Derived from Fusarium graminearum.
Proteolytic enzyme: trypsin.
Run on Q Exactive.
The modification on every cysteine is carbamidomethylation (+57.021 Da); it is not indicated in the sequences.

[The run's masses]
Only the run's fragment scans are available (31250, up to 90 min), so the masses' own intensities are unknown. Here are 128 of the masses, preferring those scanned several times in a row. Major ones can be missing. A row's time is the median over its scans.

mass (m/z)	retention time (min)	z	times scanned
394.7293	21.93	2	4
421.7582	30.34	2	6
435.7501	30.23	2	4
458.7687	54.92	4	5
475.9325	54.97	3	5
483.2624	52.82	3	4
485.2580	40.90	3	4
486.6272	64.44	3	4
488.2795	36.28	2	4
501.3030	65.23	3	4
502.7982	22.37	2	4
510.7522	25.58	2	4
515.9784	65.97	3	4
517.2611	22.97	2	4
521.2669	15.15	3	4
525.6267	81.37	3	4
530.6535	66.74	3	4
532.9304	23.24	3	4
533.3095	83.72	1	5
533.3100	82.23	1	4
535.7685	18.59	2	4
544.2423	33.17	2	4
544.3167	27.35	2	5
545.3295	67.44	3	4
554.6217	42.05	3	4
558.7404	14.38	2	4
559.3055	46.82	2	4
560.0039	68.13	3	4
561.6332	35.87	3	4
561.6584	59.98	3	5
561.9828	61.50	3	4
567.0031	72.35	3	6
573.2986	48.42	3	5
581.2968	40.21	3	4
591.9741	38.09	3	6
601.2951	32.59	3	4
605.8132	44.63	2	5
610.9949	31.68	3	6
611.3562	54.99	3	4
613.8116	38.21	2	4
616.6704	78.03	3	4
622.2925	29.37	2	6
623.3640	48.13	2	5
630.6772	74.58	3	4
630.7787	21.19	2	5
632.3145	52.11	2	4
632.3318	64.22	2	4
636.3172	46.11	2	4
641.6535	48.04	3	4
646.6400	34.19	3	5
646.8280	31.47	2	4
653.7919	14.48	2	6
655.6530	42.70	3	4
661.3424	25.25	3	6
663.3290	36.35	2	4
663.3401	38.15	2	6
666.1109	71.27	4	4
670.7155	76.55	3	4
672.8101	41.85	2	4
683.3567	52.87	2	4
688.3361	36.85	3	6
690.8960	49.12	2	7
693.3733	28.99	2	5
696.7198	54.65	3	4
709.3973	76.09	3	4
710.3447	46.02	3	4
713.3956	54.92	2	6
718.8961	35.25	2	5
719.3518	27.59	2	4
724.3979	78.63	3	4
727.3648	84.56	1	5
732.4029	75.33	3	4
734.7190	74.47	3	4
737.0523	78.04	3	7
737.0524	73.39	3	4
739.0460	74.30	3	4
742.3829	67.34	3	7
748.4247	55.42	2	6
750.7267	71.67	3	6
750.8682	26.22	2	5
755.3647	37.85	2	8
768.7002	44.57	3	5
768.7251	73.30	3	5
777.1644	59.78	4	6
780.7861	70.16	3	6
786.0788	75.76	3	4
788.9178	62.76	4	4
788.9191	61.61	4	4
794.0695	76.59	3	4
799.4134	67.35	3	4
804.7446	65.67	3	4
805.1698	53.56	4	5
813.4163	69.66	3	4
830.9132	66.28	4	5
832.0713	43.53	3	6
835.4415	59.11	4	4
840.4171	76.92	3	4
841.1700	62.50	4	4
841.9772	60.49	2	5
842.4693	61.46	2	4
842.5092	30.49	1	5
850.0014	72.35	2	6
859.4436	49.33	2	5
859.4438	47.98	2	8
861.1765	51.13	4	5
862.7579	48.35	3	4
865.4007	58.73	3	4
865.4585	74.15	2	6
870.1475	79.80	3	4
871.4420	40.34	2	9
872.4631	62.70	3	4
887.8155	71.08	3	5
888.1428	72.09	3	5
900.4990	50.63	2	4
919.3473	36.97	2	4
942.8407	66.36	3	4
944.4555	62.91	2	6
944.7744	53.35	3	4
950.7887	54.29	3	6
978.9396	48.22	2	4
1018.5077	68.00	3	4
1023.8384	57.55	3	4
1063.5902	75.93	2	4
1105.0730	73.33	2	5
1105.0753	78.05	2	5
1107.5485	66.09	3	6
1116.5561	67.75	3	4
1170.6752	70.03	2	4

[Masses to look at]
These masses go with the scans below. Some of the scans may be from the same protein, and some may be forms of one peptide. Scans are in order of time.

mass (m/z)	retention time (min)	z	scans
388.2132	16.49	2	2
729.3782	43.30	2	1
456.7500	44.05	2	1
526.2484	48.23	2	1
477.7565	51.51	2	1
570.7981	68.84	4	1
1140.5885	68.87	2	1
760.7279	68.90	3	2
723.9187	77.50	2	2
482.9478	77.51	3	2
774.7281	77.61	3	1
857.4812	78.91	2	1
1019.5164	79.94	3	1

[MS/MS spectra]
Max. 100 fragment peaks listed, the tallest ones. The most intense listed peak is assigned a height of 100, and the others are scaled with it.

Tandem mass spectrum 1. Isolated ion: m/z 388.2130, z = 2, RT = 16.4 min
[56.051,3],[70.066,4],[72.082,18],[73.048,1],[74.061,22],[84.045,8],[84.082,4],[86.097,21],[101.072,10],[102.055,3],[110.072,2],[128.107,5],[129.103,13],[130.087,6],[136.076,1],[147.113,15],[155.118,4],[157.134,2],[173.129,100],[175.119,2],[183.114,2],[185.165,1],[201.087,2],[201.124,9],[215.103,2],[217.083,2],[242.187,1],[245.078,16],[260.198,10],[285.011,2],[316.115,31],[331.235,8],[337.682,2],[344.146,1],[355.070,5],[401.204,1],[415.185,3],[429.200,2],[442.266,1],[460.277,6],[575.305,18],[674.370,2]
Proposed peptide: TVDEAIK (secure)
From: Uncharacterized protein (FUG_LOCUS421355, A0A2H3HCL8, Gibberella zeae)
Ion assignments: 72.082 Imm-V | 74.061 a1 | 84.045 Imm-E-H2O | 84.082 Imm-K-NH3 | 86.097 Imm-L/I | 102.055 Imm-E | 129.103 y1-H2O | 130.087 y1-NH3 | 147.113 y1 | 173.129 a2 | 183.114 b2-H2O | 201.087 int. EA | 201.124 b2 | 215.103 int. VD | 217.083 int. DE-CO | 242.187 y2-H2O | 245.078 int. DE | 260.198 y2 | 316.115 int. DEA | 331.235 y3 | 344.146 int. VDE | 415.185 int. VDEA | 429.200 int. DEAI | 442.266 y4-H2O | 460.277 y4 | 575.305 y5 | 674.370 y6

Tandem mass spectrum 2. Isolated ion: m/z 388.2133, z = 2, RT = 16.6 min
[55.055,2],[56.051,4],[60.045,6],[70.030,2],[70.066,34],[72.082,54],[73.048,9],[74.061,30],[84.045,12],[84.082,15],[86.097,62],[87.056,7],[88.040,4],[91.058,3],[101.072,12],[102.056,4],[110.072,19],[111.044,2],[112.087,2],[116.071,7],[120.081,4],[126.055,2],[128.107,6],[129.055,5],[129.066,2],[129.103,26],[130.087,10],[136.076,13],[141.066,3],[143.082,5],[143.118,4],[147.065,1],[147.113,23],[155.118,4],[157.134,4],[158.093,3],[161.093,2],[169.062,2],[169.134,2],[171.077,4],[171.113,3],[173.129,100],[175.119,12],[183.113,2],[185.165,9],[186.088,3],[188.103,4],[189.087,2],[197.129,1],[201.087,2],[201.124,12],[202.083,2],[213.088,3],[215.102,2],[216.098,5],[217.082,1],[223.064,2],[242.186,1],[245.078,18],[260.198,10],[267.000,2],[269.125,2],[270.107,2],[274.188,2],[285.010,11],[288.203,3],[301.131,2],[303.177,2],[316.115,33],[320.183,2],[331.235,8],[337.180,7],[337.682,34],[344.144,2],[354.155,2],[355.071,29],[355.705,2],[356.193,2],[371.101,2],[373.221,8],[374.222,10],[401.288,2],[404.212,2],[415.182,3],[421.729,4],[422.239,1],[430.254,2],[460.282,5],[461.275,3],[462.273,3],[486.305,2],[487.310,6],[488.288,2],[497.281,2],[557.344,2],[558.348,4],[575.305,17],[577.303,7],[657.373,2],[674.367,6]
Same precursor as scan 1 and at about the same time. Shared peaks include that scan's b2, y1, y2, y3, y4 and y5.
Proposed peptide: TVDEAIK (probable)
From: Uncharacterized protein (FUG_LOCUS421355, A0A2H3HCL8, Gibberella zeae)
Ion assignments: 72.082 Imm-V | 74.061 a1 | 84.045 Imm-E-H2O | 84.082 Imm-K-NH3 | 86.097 Imm-L/I | 88.040 Imm-D | 102.056 Imm-E | 129.103 y1-H2O | 130.087 y1-NH3 | 147.113 y1 | 173.129 a2 | 183.113 b2-H2O | 201.087 int. EA | 201.124 b2 | 215.102 int. VD | 217.082 int. DE-CO | 242.186 y2-H2O | 245.078 int. DE | 260.198 y2 | 316.115 int. DEA | 331.235 y3 | 344.144 int. VDE | 415.182 int. VDEA | 460.282 y4 | 575.305 y5

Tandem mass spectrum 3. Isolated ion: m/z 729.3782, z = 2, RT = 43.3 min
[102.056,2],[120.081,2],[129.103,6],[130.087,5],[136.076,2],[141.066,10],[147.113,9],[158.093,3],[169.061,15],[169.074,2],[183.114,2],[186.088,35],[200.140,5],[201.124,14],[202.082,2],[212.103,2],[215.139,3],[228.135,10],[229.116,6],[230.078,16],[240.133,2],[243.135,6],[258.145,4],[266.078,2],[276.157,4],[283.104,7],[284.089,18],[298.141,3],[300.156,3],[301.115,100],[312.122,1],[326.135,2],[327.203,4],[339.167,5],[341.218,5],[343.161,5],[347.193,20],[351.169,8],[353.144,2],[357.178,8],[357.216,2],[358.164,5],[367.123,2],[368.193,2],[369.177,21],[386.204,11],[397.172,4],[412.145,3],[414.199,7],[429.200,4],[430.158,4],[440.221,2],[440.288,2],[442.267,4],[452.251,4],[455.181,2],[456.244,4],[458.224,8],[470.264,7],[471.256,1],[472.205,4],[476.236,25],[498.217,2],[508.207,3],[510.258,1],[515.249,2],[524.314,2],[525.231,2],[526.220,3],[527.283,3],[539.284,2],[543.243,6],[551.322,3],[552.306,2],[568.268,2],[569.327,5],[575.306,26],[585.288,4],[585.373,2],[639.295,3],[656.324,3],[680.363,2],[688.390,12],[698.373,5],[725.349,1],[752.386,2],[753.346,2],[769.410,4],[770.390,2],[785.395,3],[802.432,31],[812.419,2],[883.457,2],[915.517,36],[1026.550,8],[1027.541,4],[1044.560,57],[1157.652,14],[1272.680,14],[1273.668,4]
Proposed peptide: ANDIELNIVEAEK (secure)
From: Uncharacterized protein (FUG_LOCUS421355, A0A2H3HCL8, Gibberella zeae)
Ion assignments: 102.056 Imm-E | 129.103 y1-H2O | 130.087 y1-NH3 | 147.113 y1 | 158.093 a2 | 169.061 b2-NH3 | 186.088 b2 | 200.140 int. LN-CO | 202.082 int. ND-CO | 215.139 int. IE-CO | 228.135 int. LN | 230.078 int. ND | 243.135 int. IE | 258.145 y2-H2O | 276.157 y2 | 283.104 b3-H2O | 284.089 b3-NH3 | 300.156 int. VEA | 301.115 b3 | 327.203 int. NIV | 339.167 int. ELN-H2O | 341.218 int. LNI | 343.161 int. NDI | 347.193 y3 | 357.178 int. ELN | 358.164 int. DIE | 386.204 a4 | 397.172 b4-NH3 | 414.199 b4 | 429.200 int. VEAE | 440.288 int. LNIV | 456.244 int. NIVE | 458.224 y4-H2O | 470.264 int. IELN | 472.205 int. NDIE | 476.236 y4 | 515.249 a5 | 525.231 b5-H2O | 526.220 b5-NH3 | 543.243 b5 | 575.306 y5 | 639.295 b6-NH3 | 656.324 b6 | 688.390 y6 | 753.346 b7-NH3 | 802.432 y7 | 883.457 b8 | 915.517 y8 | 1026.550 y9-H2O | 1027.541 y9-NH3 | 1044.560 y9 | 1157.652 y10 | 1272.680 y11

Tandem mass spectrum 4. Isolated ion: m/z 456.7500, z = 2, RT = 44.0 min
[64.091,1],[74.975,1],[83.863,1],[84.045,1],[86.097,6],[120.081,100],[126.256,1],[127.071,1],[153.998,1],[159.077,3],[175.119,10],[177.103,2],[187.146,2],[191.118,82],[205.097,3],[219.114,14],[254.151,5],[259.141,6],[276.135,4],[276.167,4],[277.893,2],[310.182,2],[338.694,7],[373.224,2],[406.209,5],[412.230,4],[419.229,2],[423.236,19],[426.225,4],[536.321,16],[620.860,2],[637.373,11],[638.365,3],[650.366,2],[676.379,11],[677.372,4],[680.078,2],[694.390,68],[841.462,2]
Proposed peptide: AFGTLFTR (secure)
From: Uncharacterized protein (FUG_LOCUS421355, A0A2H3HCL8, Gibberella zeae)
Ion assignments: 86.097 Imm-L/I | 120.081 Imm-F | 159.077 int. GT | 175.119 y1 | 177.103 int. FG-CO | 191.118 a2 | 205.097 int. FG | 219.114 b2 | 259.141 y2-NH3 | 276.135 b3 | 276.167 y2 | 310.182 y5-H2O++ | 338.694 y6-H2O++ | 406.209 y3-NH3 | 412.230 y7-H2O++ | 419.229 int. FGTL | 423.236 y3 | 536.321 y4 | 637.373 y5 | 676.379 y6-H2O | 694.390 y6 | 841.462 y7

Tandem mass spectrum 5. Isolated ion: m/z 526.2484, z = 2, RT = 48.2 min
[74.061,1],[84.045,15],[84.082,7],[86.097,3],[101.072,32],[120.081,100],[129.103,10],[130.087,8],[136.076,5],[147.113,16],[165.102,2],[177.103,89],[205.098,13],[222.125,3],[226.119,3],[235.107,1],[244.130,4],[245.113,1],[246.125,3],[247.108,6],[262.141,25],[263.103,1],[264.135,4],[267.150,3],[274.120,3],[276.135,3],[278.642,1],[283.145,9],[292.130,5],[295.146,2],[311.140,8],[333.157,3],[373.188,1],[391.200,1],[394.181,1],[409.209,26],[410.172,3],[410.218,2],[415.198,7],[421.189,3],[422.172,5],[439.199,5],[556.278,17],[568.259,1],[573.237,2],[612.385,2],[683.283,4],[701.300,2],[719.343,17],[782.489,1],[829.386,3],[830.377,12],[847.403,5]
Proposed peptide: GFQYFFDK (secure)
From: Uncharacterized protein (FUG_LOCUS421355, A0A2H3HCL8, Gibberella zeae)
Ion assignments: 84.045 Imm-Q-NH3 | 84.082 Imm-K-NH3 | 101.072 Imm-Q | 120.081 Imm-F | 129.103 y1-H2O | 130.087 y1-NH3 | 136.076 Imm-Y | 147.113 y1 | 177.103 a2 | 205.098 b2 | 235.107 int. FD-CO | 244.130 y2-H2O | 245.113 y2-NH3 | 262.141 y2 | 263.103 int. FD | 264.135 int. QY-CO | 267.150 int. FF-CO | 276.135 int. FQ | 278.642 y4++ | 283.145 int. YF-CO | 292.130 int. QY | 295.146 int. FF | 311.140 int. YF | 333.157 b3 | 391.200 y3-H2O | 409.209 y3 | 410.172 int. FFD | 415.198 y6-H2O++ | 439.199 int. FQY | 556.278 y4 | 573.237 int. YFFD | 719.343 y5 | 829.386 y6-H2O | 830.377 y6-NH3 | 847.403 y6

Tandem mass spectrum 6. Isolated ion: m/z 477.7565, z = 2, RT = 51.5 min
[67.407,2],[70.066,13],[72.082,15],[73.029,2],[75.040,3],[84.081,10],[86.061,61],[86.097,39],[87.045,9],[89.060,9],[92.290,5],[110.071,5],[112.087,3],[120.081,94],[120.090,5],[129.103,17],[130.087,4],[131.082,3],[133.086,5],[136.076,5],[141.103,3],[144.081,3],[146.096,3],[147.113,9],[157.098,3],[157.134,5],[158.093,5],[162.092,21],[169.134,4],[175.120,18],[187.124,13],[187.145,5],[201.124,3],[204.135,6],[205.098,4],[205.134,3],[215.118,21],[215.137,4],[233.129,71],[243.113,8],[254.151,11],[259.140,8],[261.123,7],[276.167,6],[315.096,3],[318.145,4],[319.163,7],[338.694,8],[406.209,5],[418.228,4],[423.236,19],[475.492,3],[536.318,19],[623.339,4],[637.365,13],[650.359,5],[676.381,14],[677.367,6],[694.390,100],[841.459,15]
Relative to scan 4, this peptide measures about 42.01 Da heavier. Shared peaks include that scan's y1, y2, y3, y4, y5, y6 and y7. Shifted by that mass: scan 4's b2 to 261.123, b3 to 318.145.
Proposed peptide: [+42.0106]-AFGTLFTR (secure)
From: Uncharacterized protein (FUG_LOCUS421355, A0A2H3HCL8, Gibberella zeae)
Ion assignments: 86.061 a1 | 86.097 Imm-L/I | 112.087 Imm-R-NH3 | 120.081 Imm-F | 158.093 y1-NH3 | 175.120 y1 | 187.145 int. TL-CO | 205.098 int. FG | 215.137 int. TL | 233.129 a2 | 243.113 b2-H2O | 259.140 y2-NH3 | 261.123 b2 | 276.167 y2 | 318.145 b3 | 338.694 y6-H2O++ | 406.209 y3-NH3 | 423.236 y3 | 536.318 y4 | 637.365 y5 | 676.381 y6-H2O | 677.367 y6-NH3 | 694.390 y6 | 841.459 y7

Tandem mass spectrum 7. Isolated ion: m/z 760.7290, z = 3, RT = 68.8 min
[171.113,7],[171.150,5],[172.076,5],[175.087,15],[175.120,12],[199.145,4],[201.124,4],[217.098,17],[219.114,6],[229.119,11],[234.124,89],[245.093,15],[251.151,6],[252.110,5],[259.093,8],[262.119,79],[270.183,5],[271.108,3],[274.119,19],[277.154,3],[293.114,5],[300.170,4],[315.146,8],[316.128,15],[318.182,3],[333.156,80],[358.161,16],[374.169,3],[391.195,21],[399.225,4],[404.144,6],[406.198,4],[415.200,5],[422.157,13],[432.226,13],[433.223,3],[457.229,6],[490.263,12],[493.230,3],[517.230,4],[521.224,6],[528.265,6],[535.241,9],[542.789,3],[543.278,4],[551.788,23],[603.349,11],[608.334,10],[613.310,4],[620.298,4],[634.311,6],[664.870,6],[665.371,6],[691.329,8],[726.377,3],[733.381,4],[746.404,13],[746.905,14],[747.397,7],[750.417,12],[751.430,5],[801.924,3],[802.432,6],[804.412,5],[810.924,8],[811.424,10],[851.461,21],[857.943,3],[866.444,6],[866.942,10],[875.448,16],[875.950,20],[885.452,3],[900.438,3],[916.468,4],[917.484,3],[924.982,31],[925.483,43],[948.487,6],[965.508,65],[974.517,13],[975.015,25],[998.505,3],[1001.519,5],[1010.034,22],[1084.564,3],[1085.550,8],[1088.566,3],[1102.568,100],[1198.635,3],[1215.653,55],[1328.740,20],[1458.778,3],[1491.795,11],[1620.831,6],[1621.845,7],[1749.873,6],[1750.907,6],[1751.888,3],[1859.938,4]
Proposed peptide: NFAVVEEYLLHNTFLVSER (secure)
From: Uncharacterized protein (FUG_LOCUS421355, A0A2H3HCL8, Gibberella zeae)
Ion assignments: 171.113 int. AV | 171.150 int. VV-CO | 175.120 y1 | 199.145 int. VV | 201.124 int. VE-CO | 219.114 int. FA | 229.119 int. VE | 234.124 a2 | 245.093 b2-NH3 | 251.151 int. LH | 252.110 int. HN | 259.093 int. EE | 262.119 b2 | 270.183 int. AVV | 277.154 int. YL | 293.114 int. EY | 315.146 b3-H2O | 316.128 b3-NH3 | 318.182 int. FAV | 333.156 b3 | 358.161 int. VEE | 374.169 y3-NH3 | 391.195 y3 | 399.225 int. AVVE | 404.144 int. EEY-H2O | 406.198 int. EYL | 415.200 b4-NH3 | 422.157 int. EEY | 432.226 b4 | 457.229 int. VVEE | 490.263 y4 | 521.224 int. VEEY | 535.241 int. EEYL | 543.278 y9-NH3++ | 551.788 y9++ | 603.349 y5 | 608.334 y10++ | 664.870 y11++ | 665.371 y11++ 13C | 746.404 y12++ | 746.905 y12++ 13C | 750.417 y6 | 801.924 y13-H2O++ | 802.432 y13-H2O++ 13C | 810.924 y13++ | 811.424 y13++ 13C | 851.461 y7 | 866.444 y14-H2O++ | 866.942 y14-NH3++ | 875.448 y14++ | 875.950 y14++ 13C | 916.468 y15-NH3++ | 924.982 y15++ | 925.483 y15++ 13C | 948.487 y8-NH3 | 965.508 y8 | 974.517 y16++ | 975.015 y16++ 13C | 1001.519 y17-NH3++ | 1010.034 y17++ | 1084.564 y9-H2O | 1085.550 y9-NH3 | 1102.568 y9 | 1198.635 y10-NH3 | 1215.653 y10 | 1328.740 y11 | 1491.795 y12 | 1620.831 y13 | 1621.845 y13 13C | 1749.873 y14

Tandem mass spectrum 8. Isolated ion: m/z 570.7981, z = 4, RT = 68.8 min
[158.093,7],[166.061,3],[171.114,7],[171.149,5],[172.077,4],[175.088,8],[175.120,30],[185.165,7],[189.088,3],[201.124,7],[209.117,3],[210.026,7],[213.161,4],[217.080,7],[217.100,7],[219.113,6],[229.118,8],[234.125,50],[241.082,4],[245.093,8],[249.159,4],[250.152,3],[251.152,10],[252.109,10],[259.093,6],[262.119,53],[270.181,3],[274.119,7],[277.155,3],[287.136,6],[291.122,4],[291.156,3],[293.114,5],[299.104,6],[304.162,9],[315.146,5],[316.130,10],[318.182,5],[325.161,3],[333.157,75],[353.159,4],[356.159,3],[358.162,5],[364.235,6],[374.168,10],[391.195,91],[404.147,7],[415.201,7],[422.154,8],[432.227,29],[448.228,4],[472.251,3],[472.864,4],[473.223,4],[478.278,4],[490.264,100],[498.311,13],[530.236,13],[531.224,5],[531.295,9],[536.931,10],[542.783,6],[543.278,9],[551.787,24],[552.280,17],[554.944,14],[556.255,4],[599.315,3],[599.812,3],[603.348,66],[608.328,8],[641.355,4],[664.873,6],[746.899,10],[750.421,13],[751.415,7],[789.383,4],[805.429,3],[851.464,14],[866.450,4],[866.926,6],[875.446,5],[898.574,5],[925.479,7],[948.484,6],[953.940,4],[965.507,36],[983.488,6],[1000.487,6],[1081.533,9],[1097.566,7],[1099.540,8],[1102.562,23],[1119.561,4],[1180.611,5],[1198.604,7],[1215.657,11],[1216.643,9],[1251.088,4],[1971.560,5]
Same neutral mass as scan 7, at another charge and at about the same time. Shared peaks include that scan's y7, y8, y9, y9++, y10, y10++, y11++ and y14++.
Proposed peptide: NFAVVEEYLLHNTFLVSER (secure)
From: Uncharacterized protein (FUG_LOCUS421355, A0A2H3HCL8, Gibberella zeae)
Ion assignments: 158.093 y1-NH3 | 171.114 int. AV | 175.120 y1 | 185.165 int. LV-CO | 189.088 int. SE-CO | 201.124 int. VE-CO | 213.161 int. LV | 217.080 int. SE | 219.113 int. FA | 229.118 int. VE | 234.125 a2 | 241.082 int. EE-H2O | 245.093 b2-NH3 | 249.159 int. YL-CO | 251.152 int. LH | 252.109 int. HN | 259.093 int. EE | 262.119 b2 | 270.181 int. AVV | 277.155 int. YL | 287.136 y2-NH3 | 293.114 int. EY | 304.162 y2 | 315.146 b3-H2O | 316.130 b3-NH3 | 318.182 int. FAV | 333.157 b3 | 353.159 int. HNT | 358.162 int. VEE | 364.235 int. LLH | 374.168 y3-NH3 | 391.195 y3 | 404.147 int. EEY-H2O | 415.201 b4-NH3 | 422.154 int. EEY | 432.227 b4 | 472.251 y4-H2O | 478.278 int. LLHN | 490.264 y4 | 531.295 b5 | 542.783 y9-H2O++ | 543.278 y9-NH3++ | 551.787 y9++ | 599.812 y10-NH3++ | 603.348 y5 | 608.328 y10++ | 664.873 y11++ | 750.421 y6 | 789.383 b7 | 851.464 y7 | 866.926 y14-NH3++ | 875.446 y14++ | 948.484 y8-NH3 | 965.507 y8 | 1102.562 y9 | 1215.657 y10

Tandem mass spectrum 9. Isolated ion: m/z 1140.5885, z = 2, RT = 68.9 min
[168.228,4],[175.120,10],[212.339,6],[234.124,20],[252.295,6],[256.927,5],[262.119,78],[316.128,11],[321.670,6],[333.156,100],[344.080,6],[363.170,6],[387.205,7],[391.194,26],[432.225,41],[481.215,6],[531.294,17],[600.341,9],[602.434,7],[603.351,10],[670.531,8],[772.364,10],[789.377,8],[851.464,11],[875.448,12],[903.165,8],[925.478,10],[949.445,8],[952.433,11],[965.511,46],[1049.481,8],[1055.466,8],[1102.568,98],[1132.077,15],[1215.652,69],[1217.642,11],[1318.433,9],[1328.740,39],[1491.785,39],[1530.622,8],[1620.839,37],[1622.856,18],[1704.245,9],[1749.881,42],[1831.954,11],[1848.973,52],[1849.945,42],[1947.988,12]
Same neutral mass as scan 8, at another charge and at about the same time. Recurring here: that scan's y1, y3, y5, y7, y8, y9, y10 and y14++.
Proposed peptide: NFAVVEEYLLHNTFLVSER (secure)
From: Uncharacterized protein (FUG_LOCUS421355, A0A2H3HCL8, Gibberella zeae)
Ion assignments: 175.120 y1 | 234.124 a2 | 262.119 b2 | 316.128 b3-NH3 | 333.156 b3 | 363.170 int. NTF | 391.194 y3 | 432.225 b4 | 531.294 b5 | 603.351 y5 | 789.377 b7 | 851.464 y7 | 875.448 y14++ | 952.433 b8 | 965.511 y8 | 1102.568 y9 | 1132.077 parent-NH3++ | 1215.652 y10 | 1328.740 y11 | 1491.785 y12 | 1620.839 y13 | 1749.881 y14 | 1848.973 y15

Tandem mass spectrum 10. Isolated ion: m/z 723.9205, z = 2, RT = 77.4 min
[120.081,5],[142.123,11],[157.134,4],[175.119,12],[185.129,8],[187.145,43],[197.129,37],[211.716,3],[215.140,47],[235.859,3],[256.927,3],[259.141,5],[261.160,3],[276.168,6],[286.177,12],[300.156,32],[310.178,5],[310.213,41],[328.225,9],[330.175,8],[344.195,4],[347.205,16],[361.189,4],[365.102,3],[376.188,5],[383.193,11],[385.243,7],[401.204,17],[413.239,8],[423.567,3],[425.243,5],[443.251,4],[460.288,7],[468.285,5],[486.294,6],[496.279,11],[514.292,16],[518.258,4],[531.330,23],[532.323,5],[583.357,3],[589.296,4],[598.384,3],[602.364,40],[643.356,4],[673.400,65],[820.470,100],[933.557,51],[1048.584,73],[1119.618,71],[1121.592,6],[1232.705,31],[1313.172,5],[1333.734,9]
Proposed peptide: ITLADLFAAAIATR (secure)
From: Uncharacterized protein (FUG_LOCUS421355, A0A2H3HCL8, Gibberella zeae)
Ion assignments: 120.081 Imm-F | 157.134 int. LA-CO | 175.119 y1 | 185.129 int. LA | 187.145 a2 | 197.129 b2-H2O | 215.140 b2 | 259.141 y2-NH3 | 261.160 int. LF | 276.168 y2 | 286.177 int. TLA | 300.156 int. LAD | 310.213 b3-H2O | 328.225 b3 | 330.175 y3-NH3 | 347.205 y3 | 361.189 int. FAAA | 376.188 int. DLF | 401.204 int. TLAD | 413.239 int. LADL | 460.288 y4 | 486.294 a5 | 496.279 b5-H2O | 514.292 b5 | 531.330 y5 | 602.364 y6 | 673.400 y7 | 820.470 y8 | 933.557 y9 | 1048.584 y10 | 1119.618 y11 | 1232.705 y12

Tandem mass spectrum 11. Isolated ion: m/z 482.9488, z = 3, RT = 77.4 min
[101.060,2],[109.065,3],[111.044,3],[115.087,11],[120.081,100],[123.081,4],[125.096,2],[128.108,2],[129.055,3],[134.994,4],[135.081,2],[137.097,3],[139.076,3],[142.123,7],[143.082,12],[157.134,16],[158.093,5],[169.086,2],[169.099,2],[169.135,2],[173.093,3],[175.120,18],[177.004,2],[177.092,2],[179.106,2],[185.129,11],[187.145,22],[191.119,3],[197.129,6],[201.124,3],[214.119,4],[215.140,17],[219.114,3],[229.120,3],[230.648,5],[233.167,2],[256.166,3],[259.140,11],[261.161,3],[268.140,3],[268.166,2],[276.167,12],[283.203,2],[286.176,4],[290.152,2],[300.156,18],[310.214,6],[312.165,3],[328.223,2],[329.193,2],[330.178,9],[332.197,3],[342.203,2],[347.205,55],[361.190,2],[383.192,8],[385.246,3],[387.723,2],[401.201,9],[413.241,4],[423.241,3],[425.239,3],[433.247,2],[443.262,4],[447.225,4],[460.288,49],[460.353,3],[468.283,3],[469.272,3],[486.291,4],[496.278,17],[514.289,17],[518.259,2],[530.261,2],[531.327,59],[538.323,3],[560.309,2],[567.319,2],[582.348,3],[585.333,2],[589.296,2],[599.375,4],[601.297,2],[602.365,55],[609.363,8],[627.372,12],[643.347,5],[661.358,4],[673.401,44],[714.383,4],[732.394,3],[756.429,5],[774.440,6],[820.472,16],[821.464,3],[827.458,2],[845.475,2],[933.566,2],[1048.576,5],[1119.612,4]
The same neutral mass as scan 10, at another charge and at about the same time. Shared peaks include scan 10's y3, y4, y5, y6, y7, y8, y10 and y11.
Proposed peptide: ITLADLFAAAIATR (secure)
From: Uncharacterized protein (FUG_LOCUS421355, A0A2H3HCL8, Gibberella zeae)
Ion assignments: 115.087 int. AA-CO | 120.081 Imm-F | 143.082 int. AA | 157.134 int. LA-CO | 158.093 y1-NH3 | 173.093 int. AT | 175.120 y1 | 185.129 int. LA | 187.145 a2 | 191.119 int. FA-CO | 197.129 b2-H2O | 201.124 int. DL-CO | 214.119 int. AAA | 215.140 b2 | 219.114 int. FA | 229.120 int. DL | 230.648 y4++ | 233.167 int. LF-CO | 256.166 int. AAI | 259.140 y2-NH3 | 261.161 int. LF | 268.166 int. TLA-H2O | 276.167 y2 | 286.176 int. TLA | 290.152 int. FAA | 300.156 int. LAD | 310.214 b3-H2O | 328.223 b3 | 329.193 y3-H2O | 330.178 y3-NH3 | 332.197 int. LFA | 347.205 y3 | 361.190 int. FAAA | 401.201 int. TLAD | 413.241 int. LADL | 443.262 y4-NH3 | 447.225 int. ADLF | 460.288 y4 | 486.291 a5 | 496.278 b5-H2O | 514.289 b5 | 531.327 y5 | 560.309 y11++ | 585.333 y6-NH3 | 599.375 a6 | 602.365 y6 | 609.363 b6-H2O | 627.372 b6 | 673.401 y7 | 756.429 b7-H2O | 774.440 b7 | 820.472 y8 | 845.475 b8 | 1048.576 y10 | 1119.612 y11

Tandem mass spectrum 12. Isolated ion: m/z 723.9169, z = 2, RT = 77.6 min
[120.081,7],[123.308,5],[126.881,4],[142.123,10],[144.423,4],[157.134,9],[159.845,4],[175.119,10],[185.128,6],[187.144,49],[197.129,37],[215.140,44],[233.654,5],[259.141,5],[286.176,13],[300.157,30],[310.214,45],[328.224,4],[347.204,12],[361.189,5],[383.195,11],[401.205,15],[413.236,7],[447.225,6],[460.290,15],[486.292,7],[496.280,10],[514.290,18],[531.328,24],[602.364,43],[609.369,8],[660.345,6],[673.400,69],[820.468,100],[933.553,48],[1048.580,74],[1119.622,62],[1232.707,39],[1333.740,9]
Same neutral mass as scan 11, in a different charge state and at about the same time. Shared peaks include scan 11's y3, y4, y5, y6, y7, y8, y10 and y11.
Proposed peptide: ITLADLFAAAIATR (secure)
From: Uncharacterized protein (FUG_LOCUS421355, A0A2H3HCL8, Gibberella zeae)
Ion assignments: 120.081 Imm-F | 157.134 int. LA-CO | 175.119 y1 | 185.128 int. LA | 187.144 a2 | 197.129 b2-H2O | 215.140 b2 | 259.141 y2-NH3 | 286.176 int. TLA | 300.157 int. LAD | 310.214 b3-H2O | 328.224 b3 | 347.204 y3 | 361.189 int. FAAA | 401.205 int. TLAD | 447.225 int. ADLF | 460.290 y4 | 486.292 a5 | 496.280 b5-H2O | 514.290 b5 | 531.328 y5 | 602.364 y6 | 673.400 y7 | 820.468 y8 | 933.553 y9 | 1048.580 y10 | 1119.622 y11 | 1232.707 y12 | 1333.740 y13

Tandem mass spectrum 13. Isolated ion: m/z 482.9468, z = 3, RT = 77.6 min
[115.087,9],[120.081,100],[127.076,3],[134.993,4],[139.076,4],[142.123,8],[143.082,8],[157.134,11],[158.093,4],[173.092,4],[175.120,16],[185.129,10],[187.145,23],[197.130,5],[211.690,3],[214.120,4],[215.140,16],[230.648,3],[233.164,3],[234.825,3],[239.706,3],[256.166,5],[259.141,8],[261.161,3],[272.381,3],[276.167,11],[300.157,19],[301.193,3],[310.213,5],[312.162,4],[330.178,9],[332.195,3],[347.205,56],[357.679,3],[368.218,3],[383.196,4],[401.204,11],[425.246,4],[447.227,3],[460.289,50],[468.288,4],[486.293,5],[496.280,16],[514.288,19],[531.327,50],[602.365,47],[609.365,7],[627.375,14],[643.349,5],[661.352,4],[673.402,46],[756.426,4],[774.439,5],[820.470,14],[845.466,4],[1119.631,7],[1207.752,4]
Same neutral mass as scan 12, in a different charge state and at about the same time. Shared peaks include that scan's b5, y1, y3, y4, y5, y6, y7 and y8.
Proposed peptide: ITLADLFAAAIATR (secure)
From: Uncharacterized protein (FUG_LOCUS421355, A0A2H3HCL8, Gibberella zeae)
Ion assignments: 115.087 int. AA-CO | 120.081 Imm-F | 143.082 int. AA | 157.134 int. LA-CO | 158.093 y1-NH3 | 173.092 int. AT | 175.120 y1 | 185.129 int. LA | 187.145 a2 | 197.130 b2-H2O | 214.120 int. AAA | 215.140 b2 | 230.648 y4++ | 233.164 int. LF-CO | 256.166 int. AAI | 259.141 y2-NH3 | 261.161 int. LF | 276.167 y2 | 300.157 int. LAD | 310.213 b3-H2O | 330.178 y3-NH3 | 332.195 int. LFA | 347.205 y3 | 401.204 int. TLAD | 447.227 int. ADLF | 460.289 y4 | 486.293 a5 | 496.280 b5-H2O | 514.288 b5 | 531.327 y5 | 602.365 y6 | 609.365 b6-H2O | 627.375 b6 | 673.402 y7 | 756.426 b7-H2O | 774.439 b7 | 820.470 y8

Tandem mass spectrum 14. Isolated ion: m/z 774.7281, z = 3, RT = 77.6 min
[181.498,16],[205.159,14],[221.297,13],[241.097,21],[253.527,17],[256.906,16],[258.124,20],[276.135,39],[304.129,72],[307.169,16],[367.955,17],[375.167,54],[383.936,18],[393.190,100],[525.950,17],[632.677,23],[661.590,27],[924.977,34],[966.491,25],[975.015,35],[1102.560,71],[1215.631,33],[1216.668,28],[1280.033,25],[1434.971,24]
Proposed peptide: [+42.0106]-NFAVVEEYLLHNTFLVSER (outside chance)
From: Uncharacterized protein (FUG_LOCUS421355, A0A2H3HCL8, Gibberella zeae), if the peptide is right
Ion assignments: 276.135 a2 | 304.129 b2 | 375.167 b3 | 924.977 y15++ | 966.491 b16++ | 1102.560 y9 | 1215.631 y10

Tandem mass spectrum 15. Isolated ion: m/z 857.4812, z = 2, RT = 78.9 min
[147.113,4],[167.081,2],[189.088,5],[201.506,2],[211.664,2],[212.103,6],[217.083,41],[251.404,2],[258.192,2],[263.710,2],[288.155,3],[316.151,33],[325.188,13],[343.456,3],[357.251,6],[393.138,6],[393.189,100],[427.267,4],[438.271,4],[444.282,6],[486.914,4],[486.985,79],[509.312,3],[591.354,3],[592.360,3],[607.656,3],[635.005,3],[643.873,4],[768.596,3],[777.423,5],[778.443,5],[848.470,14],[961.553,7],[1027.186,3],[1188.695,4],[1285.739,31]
Proposed peptide: SEVLPNLIAWFSPLK (secure)
From: Uncharacterized protein (FUG_LOCUS421355, A0A2H3HCL8, Gibberella zeae)
Ion assignments: 147.113 y1 | 189.088 a2 | 217.083 b2 | 288.155 a3 | 316.151 b3 | 325.188 int. LPN | 357.251 y3 | 438.271 int. LPNL | 444.282 y4 | 509.312 int. PNLIA | 591.354 y5 | 848.470 y7 | 961.553 y8 | 1285.739 y11

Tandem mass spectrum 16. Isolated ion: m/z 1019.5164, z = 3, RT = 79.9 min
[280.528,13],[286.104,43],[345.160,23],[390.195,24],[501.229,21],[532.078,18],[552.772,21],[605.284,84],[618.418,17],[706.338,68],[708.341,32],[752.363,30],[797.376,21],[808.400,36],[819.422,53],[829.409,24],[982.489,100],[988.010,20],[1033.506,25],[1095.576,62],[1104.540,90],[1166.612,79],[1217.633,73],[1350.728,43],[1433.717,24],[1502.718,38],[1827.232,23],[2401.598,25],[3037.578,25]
Proposed peptide: IPAFVGEDGFALSECIAIAIYITSQNEK (probable)
From: Uncharacterized protein (FUG_LOCUS421355, A0A2H3HCL8, Gibberella zeae)
Ion assignments: 345.160 y6-NH3++ | 390.195 y3 | 501.229 y4-NH3 | 605.284 y5 | 706.338 y6 | 819.422 y7 | 829.409 b8 | 982.489 y8 | 1033.506 b10 | 1095.576 y9 | 1104.540 b11 | 1166.612 y10 | 1217.633 b12 | 1350.728 y12 | 1433.717 b14

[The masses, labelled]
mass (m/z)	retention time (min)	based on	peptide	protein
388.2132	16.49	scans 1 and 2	TVDEAIK	Uncharacterized protein (A0A2H3HCL8)
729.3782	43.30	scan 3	ANDIELNIVEAEK	Uncharacterized protein (A0A2H3HCL8)
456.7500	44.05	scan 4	AFGTLFTR	Uncharacterized protein (A0A2H3HCL8)
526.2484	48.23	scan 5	GFQYFFDK	Uncharacterized protein (A0A2H3HCL8)
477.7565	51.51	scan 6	[+42.0106]-AFGTLFTR	Uncharacterized protein (A0A2H3HCL8)
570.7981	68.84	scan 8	NFAVVEEYLLHNTFLVSER	Uncharacterized protein (A0A2H3HCL8)
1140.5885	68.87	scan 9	NFAVVEEYLLHNTFLVSER	Uncharacterized protein (A0A2H3HCL8)
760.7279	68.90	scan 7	NFAVVEEYLLHNTFLVSER	Uncharacterized protein (A0A2H3HCL8)
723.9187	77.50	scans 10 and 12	ITLADLFAAAIATR	Uncharacterized protein (A0A2H3HCL8)
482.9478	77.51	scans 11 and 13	ITLADLFAAAIATR	Uncharacterized protein (A0A2H3HCL8)
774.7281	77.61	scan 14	[+42.0106]-NFAVVEEYLLHNTFLVSER (only a guess)	Uncharacterized protein (A0A2H3HCL8), if the peptide is right
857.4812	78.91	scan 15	SEVLPNLIAWFSPLK	Uncharacterized protein (A0A2H3HCL8)
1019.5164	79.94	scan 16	IPAFVGEDGFALSECIAIAIYITSQNEK	Uncharacterized protein (A0A2H3HCL8)

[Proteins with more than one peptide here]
- Scans 1, 2, 3, 4, 5, 6, 7, 8, 9, 10, 11, 12, 13, 15 and 16: 8 peptides of Uncharacterized protein (FUG_LOCUS421355, A0A2H3HCL8, Gibberella zeae). These scans cover residues 2-9, 24-36, 52-79, 102-116, 125-131 and 136-176 of its 425 residues. Scan 14 may belong here too.